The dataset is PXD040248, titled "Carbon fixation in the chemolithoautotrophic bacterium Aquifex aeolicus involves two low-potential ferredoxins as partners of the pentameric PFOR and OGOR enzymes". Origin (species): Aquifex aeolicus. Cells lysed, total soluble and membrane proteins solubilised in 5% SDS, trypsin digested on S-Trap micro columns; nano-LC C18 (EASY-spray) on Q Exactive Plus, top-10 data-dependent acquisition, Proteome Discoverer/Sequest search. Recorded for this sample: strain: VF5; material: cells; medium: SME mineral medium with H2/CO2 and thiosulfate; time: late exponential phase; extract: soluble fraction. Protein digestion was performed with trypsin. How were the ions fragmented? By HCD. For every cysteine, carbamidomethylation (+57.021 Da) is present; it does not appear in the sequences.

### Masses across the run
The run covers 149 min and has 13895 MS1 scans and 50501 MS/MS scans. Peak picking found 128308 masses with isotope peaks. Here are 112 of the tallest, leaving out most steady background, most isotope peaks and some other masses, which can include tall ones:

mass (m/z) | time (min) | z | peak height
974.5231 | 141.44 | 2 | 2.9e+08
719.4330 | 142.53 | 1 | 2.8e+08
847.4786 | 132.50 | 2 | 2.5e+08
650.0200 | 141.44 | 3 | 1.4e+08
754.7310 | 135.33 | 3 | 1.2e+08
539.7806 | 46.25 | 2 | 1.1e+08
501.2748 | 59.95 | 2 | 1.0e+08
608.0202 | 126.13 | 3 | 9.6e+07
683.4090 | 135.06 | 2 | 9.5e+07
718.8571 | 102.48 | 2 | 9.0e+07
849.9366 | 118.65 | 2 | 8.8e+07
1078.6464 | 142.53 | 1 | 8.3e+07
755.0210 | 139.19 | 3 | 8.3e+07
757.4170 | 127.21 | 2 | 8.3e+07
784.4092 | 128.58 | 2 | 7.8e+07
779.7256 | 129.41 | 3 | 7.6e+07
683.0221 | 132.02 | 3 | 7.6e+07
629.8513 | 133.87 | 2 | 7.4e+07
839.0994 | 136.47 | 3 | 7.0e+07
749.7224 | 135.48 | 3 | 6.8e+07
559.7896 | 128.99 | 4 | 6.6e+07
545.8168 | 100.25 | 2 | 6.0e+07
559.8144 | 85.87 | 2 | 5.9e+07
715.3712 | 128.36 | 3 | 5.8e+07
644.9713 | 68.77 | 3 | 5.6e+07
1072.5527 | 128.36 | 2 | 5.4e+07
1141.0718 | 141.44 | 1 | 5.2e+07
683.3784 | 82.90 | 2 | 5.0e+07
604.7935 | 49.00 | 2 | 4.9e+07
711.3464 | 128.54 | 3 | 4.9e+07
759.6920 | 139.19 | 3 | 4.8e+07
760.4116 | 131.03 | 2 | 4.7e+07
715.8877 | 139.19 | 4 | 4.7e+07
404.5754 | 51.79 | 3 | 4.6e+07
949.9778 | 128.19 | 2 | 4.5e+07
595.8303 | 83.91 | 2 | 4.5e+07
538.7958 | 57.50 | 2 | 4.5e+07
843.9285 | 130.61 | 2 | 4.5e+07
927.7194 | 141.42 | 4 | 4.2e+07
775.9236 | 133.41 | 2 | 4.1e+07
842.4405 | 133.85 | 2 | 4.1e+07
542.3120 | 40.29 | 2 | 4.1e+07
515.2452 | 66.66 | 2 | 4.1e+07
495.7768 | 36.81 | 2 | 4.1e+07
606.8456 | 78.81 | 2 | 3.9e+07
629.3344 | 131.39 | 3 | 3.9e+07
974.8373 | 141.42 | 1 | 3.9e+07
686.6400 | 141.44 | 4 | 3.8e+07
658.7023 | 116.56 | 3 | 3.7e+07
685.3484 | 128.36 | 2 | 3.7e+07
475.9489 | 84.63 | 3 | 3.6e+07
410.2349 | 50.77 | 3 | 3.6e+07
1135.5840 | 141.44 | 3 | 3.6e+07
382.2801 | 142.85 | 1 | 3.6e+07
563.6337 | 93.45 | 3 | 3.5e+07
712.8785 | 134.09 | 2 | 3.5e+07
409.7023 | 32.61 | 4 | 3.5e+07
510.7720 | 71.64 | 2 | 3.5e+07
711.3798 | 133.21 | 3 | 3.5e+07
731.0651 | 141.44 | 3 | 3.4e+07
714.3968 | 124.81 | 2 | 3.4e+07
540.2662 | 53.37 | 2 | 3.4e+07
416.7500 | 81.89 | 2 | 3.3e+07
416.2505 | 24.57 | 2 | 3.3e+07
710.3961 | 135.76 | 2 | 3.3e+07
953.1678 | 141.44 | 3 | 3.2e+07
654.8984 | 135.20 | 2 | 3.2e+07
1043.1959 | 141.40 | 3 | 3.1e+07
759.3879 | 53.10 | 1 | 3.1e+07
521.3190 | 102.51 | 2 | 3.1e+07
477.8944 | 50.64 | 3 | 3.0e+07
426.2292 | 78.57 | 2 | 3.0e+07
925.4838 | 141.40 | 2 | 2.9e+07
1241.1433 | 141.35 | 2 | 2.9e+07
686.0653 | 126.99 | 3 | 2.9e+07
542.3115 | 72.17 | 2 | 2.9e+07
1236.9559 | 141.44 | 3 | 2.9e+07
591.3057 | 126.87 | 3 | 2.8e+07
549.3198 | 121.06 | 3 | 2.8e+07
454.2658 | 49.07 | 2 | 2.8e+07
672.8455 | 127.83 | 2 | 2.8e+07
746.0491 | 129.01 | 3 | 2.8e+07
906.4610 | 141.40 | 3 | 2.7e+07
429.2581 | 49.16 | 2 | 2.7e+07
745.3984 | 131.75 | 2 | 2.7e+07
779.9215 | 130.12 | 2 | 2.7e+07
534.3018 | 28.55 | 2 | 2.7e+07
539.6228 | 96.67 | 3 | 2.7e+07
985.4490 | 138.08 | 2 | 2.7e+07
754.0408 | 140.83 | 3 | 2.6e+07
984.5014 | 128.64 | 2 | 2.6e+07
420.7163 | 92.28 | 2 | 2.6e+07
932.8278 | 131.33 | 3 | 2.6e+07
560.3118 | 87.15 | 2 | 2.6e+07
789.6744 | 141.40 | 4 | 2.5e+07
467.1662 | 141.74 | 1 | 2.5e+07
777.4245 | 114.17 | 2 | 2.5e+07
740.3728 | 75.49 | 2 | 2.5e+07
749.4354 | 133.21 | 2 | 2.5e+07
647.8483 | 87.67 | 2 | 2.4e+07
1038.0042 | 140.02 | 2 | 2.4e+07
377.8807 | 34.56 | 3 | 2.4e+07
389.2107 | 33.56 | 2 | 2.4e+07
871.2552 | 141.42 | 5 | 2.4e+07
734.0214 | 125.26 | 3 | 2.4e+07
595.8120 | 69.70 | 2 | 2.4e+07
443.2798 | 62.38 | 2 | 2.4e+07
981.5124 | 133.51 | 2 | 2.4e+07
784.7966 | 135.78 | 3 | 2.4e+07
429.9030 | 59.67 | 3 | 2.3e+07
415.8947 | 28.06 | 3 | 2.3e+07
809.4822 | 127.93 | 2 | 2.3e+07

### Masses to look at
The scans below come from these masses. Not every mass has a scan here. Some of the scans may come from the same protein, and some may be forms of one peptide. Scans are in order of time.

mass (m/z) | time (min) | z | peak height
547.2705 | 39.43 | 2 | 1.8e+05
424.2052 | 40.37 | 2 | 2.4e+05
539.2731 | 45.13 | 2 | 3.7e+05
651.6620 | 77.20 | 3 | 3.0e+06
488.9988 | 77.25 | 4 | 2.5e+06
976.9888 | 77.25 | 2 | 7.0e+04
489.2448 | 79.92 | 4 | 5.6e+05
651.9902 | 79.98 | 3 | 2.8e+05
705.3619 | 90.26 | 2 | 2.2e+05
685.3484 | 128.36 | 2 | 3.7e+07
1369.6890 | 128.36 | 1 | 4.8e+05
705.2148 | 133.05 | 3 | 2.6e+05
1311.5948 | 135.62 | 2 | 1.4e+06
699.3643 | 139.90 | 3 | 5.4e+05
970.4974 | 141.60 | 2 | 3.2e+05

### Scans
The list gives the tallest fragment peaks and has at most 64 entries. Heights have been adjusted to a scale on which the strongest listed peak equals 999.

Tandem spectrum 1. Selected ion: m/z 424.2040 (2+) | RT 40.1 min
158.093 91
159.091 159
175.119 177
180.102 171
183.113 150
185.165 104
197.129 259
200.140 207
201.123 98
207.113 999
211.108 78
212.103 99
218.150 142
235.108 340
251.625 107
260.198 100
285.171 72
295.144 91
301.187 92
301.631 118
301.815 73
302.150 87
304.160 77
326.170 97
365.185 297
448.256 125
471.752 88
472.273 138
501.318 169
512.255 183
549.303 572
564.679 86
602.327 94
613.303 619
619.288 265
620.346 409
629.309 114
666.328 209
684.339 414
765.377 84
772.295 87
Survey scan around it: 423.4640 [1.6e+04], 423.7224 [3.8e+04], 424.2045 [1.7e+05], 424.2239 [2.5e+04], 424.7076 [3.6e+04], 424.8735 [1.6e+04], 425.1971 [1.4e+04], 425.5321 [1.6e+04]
Best hit: YATFM[Oxidation]AK (high)
Labelled peaks: 218.150 [y2] | 365.185 [y3] | 512.255 [y4] | 613.303 [y5] | 684.339 [y6] | 235.108 [b2] | 200.140 [y2-H2O] | 201.123 [y2-NH3] | 301.187 [y3-CH4SO] | 448.256 [y4-CH4SO] | 549.303 [y5-CH4SO] | 620.346 [y6-CH4SO] | 666.328 [y6-H2O] | 207.113 [a2]

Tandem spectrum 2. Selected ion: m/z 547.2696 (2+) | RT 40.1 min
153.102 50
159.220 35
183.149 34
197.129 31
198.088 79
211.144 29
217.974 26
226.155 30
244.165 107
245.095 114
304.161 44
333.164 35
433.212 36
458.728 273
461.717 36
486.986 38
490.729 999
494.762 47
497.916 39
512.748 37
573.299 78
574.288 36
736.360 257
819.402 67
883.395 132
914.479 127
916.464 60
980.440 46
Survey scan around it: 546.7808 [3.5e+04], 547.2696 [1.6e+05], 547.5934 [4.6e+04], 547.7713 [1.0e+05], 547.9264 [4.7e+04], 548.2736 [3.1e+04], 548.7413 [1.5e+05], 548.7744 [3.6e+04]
Best hit: IPM[Oxidation]YSQNPK (high)
Labelled peaks: 244.165 [y2] | 573.299 [y5] | 736.360 [y6] | 883.395 [y7] | 980.440 [y8] | 490.729 [y8^2] | 211.144 [b2] | 226.155 [y2-H2O] | 819.402 [y7-CH4SO] | 458.728 [y8-CH4SO^2] | 183.149 [a2] | 245.095 [internal PM[Oxidation]]

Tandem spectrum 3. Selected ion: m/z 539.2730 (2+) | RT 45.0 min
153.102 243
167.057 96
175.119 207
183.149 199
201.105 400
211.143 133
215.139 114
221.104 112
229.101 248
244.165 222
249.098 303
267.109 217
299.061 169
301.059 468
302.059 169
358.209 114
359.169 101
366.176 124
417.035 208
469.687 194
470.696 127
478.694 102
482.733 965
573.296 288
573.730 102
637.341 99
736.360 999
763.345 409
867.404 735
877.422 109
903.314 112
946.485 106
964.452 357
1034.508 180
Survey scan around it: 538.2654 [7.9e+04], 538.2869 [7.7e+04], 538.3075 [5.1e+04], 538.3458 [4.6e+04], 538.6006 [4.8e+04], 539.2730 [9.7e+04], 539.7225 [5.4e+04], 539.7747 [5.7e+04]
Relative to scan 2, this peptide measures about 15.99 Da lighter. Recurring here: scan 2's b2, y2, y5 and y6. Shifted by that mass, divided by the ion's charge: scan 2's y7 to 867.404, y8 to 964.452, y8^2 to 482.733.
Best hit: IPMYSQNPK (high)
Labelled peaks: 244.165 [y2] | 358.209 [y3] | 573.296 [y5] | 736.360 [y6] | 867.404 [y7] | 964.452 [y8] | 482.733 [y8^2] | 211.143 [b2] | 183.149 [a2] | 201.105 [internal PM-CO] | 229.101 [internal PM]

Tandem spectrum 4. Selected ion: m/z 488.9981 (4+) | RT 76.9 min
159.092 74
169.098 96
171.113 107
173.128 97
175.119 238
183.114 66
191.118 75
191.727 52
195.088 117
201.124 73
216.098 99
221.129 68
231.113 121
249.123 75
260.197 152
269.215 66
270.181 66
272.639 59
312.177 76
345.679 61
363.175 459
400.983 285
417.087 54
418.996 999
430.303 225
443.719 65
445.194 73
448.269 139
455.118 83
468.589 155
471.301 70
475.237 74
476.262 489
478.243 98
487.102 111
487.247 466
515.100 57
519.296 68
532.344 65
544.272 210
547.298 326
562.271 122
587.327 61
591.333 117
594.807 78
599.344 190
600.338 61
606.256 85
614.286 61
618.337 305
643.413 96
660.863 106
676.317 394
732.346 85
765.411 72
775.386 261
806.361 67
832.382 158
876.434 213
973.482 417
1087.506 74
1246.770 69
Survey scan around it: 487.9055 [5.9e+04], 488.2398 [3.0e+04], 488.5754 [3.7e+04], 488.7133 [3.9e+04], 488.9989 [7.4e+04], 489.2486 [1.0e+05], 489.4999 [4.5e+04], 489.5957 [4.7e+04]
Best hit: HGPAIAAFTNPTVNSYHR (high)
Labelled peaks: 175.119 [y1] | 312.177 [y2] | 475.237 [y3] | 562.271 [y4] | 676.317 [y5] | 775.386 [y6] | 876.434 [y7] | 973.482 [y8] | 487.247 [y8^2] | 544.272 [y9^2] | 195.088 [b2] | 363.175 [b4] | 476.262 [b5] | 547.298 [b6] | 618.337 [b7] | 765.411 [b8] | 272.639 [y4-H2O^2] | 478.243 [y8-H2O^2] | 448.269 [a5] | 169.098 [internal PA] | 173.128 [internal TV-CO] | 183.114 [internal TV-H2O] | 201.124 [internal TV] | 216.098 [internal TN] | 221.129 [internal FT-CO] | 231.113 [internal FT-H2O] | 249.123 [internal FT]

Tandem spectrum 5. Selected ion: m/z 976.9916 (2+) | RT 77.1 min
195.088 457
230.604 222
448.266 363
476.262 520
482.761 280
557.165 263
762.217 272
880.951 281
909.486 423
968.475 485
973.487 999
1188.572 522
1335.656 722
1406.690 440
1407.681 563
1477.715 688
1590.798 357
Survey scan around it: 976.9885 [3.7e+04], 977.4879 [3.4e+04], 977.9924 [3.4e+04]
The same neutral mass as scan 4, in a different charge state and at about the same time. Shared peaks include that scan's b2, b5 and y8.
Best hit: HGPAIAAFTNPTVNSYHR (fairly high)
Labelled peaks: 973.487 [y8] | 1188.572 [y10] | 1335.656 [y11] | 1406.690 [y12] | 1477.715 [y13] | 1590.798 [y14] | 195.088 [b2] | 476.262 [b5] | 448.266 [a5] | 968.475 [precursor-NH3^2]

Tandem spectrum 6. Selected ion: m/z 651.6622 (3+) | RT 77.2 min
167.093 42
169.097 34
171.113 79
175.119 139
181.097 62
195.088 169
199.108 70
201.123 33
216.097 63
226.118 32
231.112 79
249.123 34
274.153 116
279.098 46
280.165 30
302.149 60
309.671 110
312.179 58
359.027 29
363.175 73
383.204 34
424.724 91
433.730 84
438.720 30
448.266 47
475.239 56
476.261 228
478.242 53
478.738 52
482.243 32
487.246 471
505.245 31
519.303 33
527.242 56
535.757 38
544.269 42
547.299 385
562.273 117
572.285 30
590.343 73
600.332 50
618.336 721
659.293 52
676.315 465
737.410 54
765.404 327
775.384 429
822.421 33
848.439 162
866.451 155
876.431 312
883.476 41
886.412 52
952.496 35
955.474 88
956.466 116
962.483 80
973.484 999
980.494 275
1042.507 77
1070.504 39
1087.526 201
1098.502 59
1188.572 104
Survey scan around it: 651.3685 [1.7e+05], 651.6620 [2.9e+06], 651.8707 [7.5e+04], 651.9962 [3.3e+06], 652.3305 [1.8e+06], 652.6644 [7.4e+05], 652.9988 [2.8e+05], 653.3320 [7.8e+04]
The same neutral mass as scan 4, in a different charge state and at about the same time. Recurring here: that scan's y3, y4, y5, y6, y7, y8, y8^2 and y9^2.
Best hit: HGPAIAAFTNPTVNSYHR (high)
Labelled peaks: 175.119 [y1] | 312.179 [y2] | 475.239 [y3] | 562.273 [y4] | 676.315 [y5] | 775.384 [y6] | 876.431 [y7] | 438.720 [y7^2] | 973.484 [y8] | 487.246 [y8^2] | 1087.526 [y9] | 544.269 [y9^2] | 1188.572 [y10] | 195.088 [b2] | 363.175 [b4] | 476.261 [b5] | 547.299 [b6] | 274.153 [b6^2] | 618.336 [b7] | 309.671 [b7^2] | 765.404 [b8] | 383.204 [b8^2] | 866.451 [b9] | 433.730 [b9^2] | 980.494 [b10] | 659.293 [y5-NH3] | 955.474 [y8-H2O] | 956.466 [y8-NH3] | 478.242 [y8-H2O^2] | 478.738 [y8-NH3^2] | 1070.504 [y9-NH3] | 535.757 [y9-NH3^2] | 822.421 [y15-H2O^2] | 848.439 [b9-H2O] | 424.724 [b9-H2O^2] | 962.483 [b10-H2O] | 482.243 [b10-NH3^2] | 167.093 [a2] | 448.266 [a5] | 519.303 [a6] | 590.343 [a7] | 737.410 [a8] | 952.496 [a10] | 169.097 [internal PA] | 171.113 [internal PT-CO] | 181.097 [internal PT-H2O] | 199.108 [internal PT] | 201.123 [internal TV] | 216.097 [internal TN] | 226.118 [internal GPA] | 231.112 [internal FT-H2O] | 249.123 [internal FT]

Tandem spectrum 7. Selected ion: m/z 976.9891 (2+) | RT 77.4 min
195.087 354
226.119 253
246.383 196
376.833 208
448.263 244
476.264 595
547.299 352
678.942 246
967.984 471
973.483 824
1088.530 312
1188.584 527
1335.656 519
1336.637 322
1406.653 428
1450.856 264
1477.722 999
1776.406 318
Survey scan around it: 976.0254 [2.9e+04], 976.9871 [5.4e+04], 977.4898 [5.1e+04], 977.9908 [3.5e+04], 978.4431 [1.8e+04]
The same neutral mass as scan 4, in a different charge state. Shared peaks include that scan's b2, b5, b6 and y8.
Best hit: HGPAIAAFTNPTVNSYHR (fairly high)
Labelled peaks: 973.483 [y8] | 1188.584 [y10] | 1335.656 [y11] | 1406.653 [y12] | 1477.722 [y13] | 195.087 [b2] | 476.264 [b5] | 547.299 [b6] | 967.984 [precursor-H2O^2] | 226.119 [internal GPA]

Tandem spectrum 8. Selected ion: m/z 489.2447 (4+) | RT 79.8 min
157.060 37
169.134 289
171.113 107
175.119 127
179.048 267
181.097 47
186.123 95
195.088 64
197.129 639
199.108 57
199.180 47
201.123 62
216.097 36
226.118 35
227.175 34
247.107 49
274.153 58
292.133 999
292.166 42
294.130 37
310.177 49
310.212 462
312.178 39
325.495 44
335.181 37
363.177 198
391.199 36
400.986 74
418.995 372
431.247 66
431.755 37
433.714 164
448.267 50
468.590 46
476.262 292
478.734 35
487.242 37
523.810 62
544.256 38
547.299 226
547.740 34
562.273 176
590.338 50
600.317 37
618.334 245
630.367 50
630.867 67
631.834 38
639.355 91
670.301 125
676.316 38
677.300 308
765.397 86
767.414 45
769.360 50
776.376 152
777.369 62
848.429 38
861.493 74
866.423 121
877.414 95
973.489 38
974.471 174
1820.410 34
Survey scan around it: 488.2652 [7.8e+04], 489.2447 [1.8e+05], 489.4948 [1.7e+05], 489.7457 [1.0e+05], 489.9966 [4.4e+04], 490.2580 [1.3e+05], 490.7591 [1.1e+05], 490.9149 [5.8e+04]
Against scan 5, this peptide measures about 0.98 Da heavier. Shared peaks include that scan's b2 and b5. Shifted by that mass: scan 5's y8 to 974.471.
Best hit: HGPAIAAFTNPTVN[Deamidated]SYHR (high)
Labelled peaks: 175.119 [y1] | 312.178 [y2] | 562.273 [y4] | 677.300 [y5] | 776.376 [y6] | 877.414 [y7] | 974.471 [y8] | 325.495 [y8^3] | 195.088 [b2] | 363.177 [b4] | 476.262 [b5] | 547.299 [b6] | 274.153 [b6^2] | 618.334 [b7] | 765.397 [b8] | 544.256 [y4-H2O] | 478.734 [y8-H2O^2] | 335.181 [a4] | 448.267 [a5] | 590.338 [a7] | 226.118 [internal GPA] | 391.199 [internal AAFT]

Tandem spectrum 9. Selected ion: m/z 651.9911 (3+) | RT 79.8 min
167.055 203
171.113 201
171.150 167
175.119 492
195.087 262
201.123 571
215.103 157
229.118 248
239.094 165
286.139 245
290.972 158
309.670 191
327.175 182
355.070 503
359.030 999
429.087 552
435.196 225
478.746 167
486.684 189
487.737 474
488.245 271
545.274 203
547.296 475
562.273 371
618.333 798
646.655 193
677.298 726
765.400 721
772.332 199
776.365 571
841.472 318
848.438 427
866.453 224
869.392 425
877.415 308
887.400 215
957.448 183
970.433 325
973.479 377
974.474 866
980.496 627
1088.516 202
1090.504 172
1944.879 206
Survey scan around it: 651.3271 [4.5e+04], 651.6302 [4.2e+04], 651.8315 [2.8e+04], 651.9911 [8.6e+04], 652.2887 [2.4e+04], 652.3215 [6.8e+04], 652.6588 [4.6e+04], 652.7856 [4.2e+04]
Same neutral mass as scan 8, in a different charge state and at about the same time. Shared peaks include scan 8's b7, b8, y1, y4, y5, y6, y7 and y8.
Best hit: HGPAIAAFTNPTVN[Deamidated]SYHR (high)
Labelled peaks: 175.119 [y1] | 562.273 [y4] | 677.298 [y5] | 776.365 [y6] | 877.415 [y7] | 974.474 [y8] | 487.737 [y8^2] | 1088.516 [y9] | 195.087 [b2] | 547.296 [b6] | 618.333 [b7] | 309.670 [b7^2] | 765.400 [b8] | 866.453 [b9] | 980.496 [b10] | 957.448 [y8-NH3] | 848.438 [b9-H2O] | 201.123 [internal TV] | 215.103 [internal VN[Deamidated]]

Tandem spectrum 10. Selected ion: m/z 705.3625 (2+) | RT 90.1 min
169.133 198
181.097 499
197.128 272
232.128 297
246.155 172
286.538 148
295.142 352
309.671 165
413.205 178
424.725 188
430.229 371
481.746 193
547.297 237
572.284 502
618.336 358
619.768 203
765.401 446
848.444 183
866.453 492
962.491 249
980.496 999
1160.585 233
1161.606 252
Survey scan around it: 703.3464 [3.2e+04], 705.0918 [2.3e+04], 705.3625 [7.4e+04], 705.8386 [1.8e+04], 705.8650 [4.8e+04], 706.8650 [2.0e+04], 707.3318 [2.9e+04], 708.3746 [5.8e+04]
Relative to scan 4, this peptide measures about 543.25 Da lighter. Shared peaks include scan 4's b6, b7 and b8. Shifted by that mass: scan 4's y6 to 232.128 (y2 here), y8 to 430.229 (y4 here).
Best hit: HGPAIAAFTNPTVN (fairly high)
Labelled peaks: 232.128 [y2] | 430.229 [y4] | 547.297 [b6] | 618.336 [b7] | 309.671 [b7^2] | 765.401 [b8] | 866.453 [b9] | 980.496 [b10] | 413.205 [y4-NH3] | 848.444 [b9-H2O] | 424.725 [b9-H2O^2] | 962.491 [b10-H2O] | 481.746 [b10-H2O^2] | 1160.585 [b12-H2O]

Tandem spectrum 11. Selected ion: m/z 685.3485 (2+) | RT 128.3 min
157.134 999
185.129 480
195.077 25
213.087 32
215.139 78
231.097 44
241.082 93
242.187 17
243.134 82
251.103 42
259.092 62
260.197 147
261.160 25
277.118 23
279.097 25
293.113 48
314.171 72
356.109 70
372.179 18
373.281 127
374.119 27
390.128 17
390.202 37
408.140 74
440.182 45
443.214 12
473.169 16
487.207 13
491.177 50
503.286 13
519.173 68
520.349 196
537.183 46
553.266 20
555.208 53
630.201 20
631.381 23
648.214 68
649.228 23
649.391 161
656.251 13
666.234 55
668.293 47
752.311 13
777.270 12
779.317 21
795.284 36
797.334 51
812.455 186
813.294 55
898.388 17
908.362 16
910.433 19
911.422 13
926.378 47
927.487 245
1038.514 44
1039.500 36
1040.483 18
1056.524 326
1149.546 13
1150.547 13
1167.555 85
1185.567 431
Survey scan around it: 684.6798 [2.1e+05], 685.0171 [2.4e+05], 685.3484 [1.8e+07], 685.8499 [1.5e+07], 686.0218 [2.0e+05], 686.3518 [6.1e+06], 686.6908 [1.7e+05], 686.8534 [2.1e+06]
Best hit: ALEEDYEFLLK (high)
Labelled peaks: 260.197 [y2] | 373.281 [y3] | 520.349 [y4] | 649.391 [y5] | 812.455 [y6] | 927.487 [y7] | 1056.524 [y8] | 1185.567 [y9] | 185.129 [b2] | 314.171 [b3] | 443.214 [b4] | 242.187 [y2-H2O] | 631.381 [y5-H2O] | 1038.514 [y8-H2O] | 1039.500 [y8-NH3] | 1167.555 [y9-H2O] | 157.134 [a2] | 215.139 [internal LE-CO] | 231.097 [internal EE-CO] | 241.082 [internal EE-H2O] | 243.134 [internal LE] | 251.103 [internal DY-CO] | 259.092 [internal EE] | 261.160 [internal FL] | 277.118 [internal EF] | 279.097 [internal DY] | 293.113 [internal YE] | 356.109 [internal EED-H2O] | 372.179 [internal LEE] | 374.119 [internal EED] | 390.128 [internal EDY-H2O] | 390.202 [internal EFL] | 408.140 [internal EDY] | 440.182 [internal YEF] | 487.207 [internal LEED] | 503.286 [internal EFLL] | 537.183 [internal EEDY] | 553.266 [internal YEFL] | 555.208 [internal DYEF]

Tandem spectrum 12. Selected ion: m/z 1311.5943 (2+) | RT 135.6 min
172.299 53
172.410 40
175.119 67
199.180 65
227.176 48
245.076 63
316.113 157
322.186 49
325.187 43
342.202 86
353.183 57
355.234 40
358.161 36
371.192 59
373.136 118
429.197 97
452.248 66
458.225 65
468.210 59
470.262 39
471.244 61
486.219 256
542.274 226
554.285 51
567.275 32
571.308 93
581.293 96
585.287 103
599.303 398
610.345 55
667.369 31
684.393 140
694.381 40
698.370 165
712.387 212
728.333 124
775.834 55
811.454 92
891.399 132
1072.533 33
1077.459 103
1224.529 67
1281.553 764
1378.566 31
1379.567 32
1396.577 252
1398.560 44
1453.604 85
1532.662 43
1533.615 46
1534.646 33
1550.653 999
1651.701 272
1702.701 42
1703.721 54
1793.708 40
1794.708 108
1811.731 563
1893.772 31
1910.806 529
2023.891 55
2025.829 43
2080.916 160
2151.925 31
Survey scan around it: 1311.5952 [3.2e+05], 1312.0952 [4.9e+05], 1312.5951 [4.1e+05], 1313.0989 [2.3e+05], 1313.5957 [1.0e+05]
Best hit: not identified

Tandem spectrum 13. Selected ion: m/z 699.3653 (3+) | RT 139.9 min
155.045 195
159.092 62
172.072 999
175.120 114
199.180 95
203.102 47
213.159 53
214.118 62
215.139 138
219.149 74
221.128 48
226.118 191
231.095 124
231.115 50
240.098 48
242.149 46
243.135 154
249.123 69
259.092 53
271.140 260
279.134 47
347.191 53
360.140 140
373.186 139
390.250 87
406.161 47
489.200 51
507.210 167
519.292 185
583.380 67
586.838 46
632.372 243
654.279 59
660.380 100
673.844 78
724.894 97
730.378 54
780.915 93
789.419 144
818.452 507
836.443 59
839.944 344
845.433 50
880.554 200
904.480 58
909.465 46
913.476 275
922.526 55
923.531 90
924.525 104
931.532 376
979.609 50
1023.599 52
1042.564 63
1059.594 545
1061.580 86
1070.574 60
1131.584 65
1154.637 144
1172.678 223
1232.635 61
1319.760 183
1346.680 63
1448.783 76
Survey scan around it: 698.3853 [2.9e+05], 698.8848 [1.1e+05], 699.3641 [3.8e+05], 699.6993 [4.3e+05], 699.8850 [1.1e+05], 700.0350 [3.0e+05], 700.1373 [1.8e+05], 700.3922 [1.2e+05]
Best hit: GNVFTEEFIQLWIESKR (high)
Labelled peaks: 175.120 [y1] | 390.250 [y3] | 519.292 [y4] | 632.372 [y5] | 818.452 [y6] | 931.532 [y7] | 1059.594 [y8] | 1172.678 [y9] | 586.838 [y9^2] | 1319.760 [y10] | 660.380 [y10^2] | 1448.783 [y11] | 724.894 [y11^2] | 789.419 [y12^2] | 839.944 [y13^2] | 913.476 [y14^2] | 172.072 [b2] | 271.140 [b3] | 1042.564 [y8-NH3] | 780.915 [y12-NH3^2] | 904.480 [y14-H2O^2] | 155.045 [b2-NH3] | 214.118 [internal NV] | 215.139 [internal IE-CO] | 221.128 [internal FT-CO] | 242.149 [internal IQ] | 243.135 [internal IE] | 249.123 [internal FT] | 259.092 [internal EE] | 360.140 [internal TEE] | 406.161 [internal EEF] | 507.210 [internal FTEE] | 159.092 [imm W]
Probable second peptide in the scan: LLEKVPSLVEQTLNTAEEVEKVAEK/4 at m/z 699.89, with 347.191 [y3] | 583.380 [b5] | 880.554 [b8] | 1131.584 [y10] | 1232.635 [y11] | 1346.680 [y12]

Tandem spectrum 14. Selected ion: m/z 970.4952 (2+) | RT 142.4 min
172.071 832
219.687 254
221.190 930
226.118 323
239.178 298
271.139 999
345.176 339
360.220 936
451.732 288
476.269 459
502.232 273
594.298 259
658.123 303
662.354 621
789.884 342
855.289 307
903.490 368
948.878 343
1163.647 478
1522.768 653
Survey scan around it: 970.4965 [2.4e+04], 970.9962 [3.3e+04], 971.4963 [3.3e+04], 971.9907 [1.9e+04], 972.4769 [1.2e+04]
Against scan 13, the neutral mass is about 156.10 Da lighter. Shared peaks include scan 13's b2 and b3. Moved by the same mass: that scan's y5 to 476.269 (y4 here), y6 to 662.354 (y5 here), y8 to 903.490 (y7 here), y10 to 1163.647 (y9 here).
Best hit: GNVFTEEFIQLWIESK (fairly high)
Labelled peaks: 476.269 [y4] | 662.354 [y5] | 903.490 [y7] | 1163.647 [y9] | 1522.768 [y12] | 172.071 [b2] | 271.139 [b3] | 345.176 [y3-H2O] | 502.232 [b5-NH3]

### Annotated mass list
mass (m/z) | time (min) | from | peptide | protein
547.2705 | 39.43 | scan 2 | IPM[Oxidation]YSQNPK | glnA
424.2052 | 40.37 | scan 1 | YATFM[Oxidation]AK | glnA
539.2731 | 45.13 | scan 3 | IPMYSQNPK | glnA
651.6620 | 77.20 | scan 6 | HGPAIAAFTNPTVNSYHR | glnA
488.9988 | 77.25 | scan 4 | HGPAIAAFTNPTVNSYHR | glnA
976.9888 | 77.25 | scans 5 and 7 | HGPAIAAFTNPTVNSYHR | glnA
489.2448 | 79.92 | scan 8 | HGPAIAAFTNPTVN[Deamidated]SYHR | glnA
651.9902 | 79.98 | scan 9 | HGPAIAAFTNPTVN[Deamidated]SYHR | glnA
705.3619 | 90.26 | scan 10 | HGPAIAAFTNPTVN | glnA
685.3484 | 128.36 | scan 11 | ALEEDYEFLLK | glnA
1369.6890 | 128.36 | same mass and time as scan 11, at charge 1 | ALEEDYEFLLK | glnA
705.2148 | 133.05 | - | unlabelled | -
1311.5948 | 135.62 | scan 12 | unlabelled | -
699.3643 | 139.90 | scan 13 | GNVFTEEFIQLWIESKR | glnA
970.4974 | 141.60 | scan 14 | GNVFTEEFIQLWIESK | glnA

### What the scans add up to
- Scans 1, 2, 3, 4, 5, 6, 7, 8, 9, 10, 11, 13 and 14: 7 peptides of Glutamine synthetase (glnA, O66514). These scans cover residues 252-258, 304-321, 345-353 and 421-448 of its 469 residues.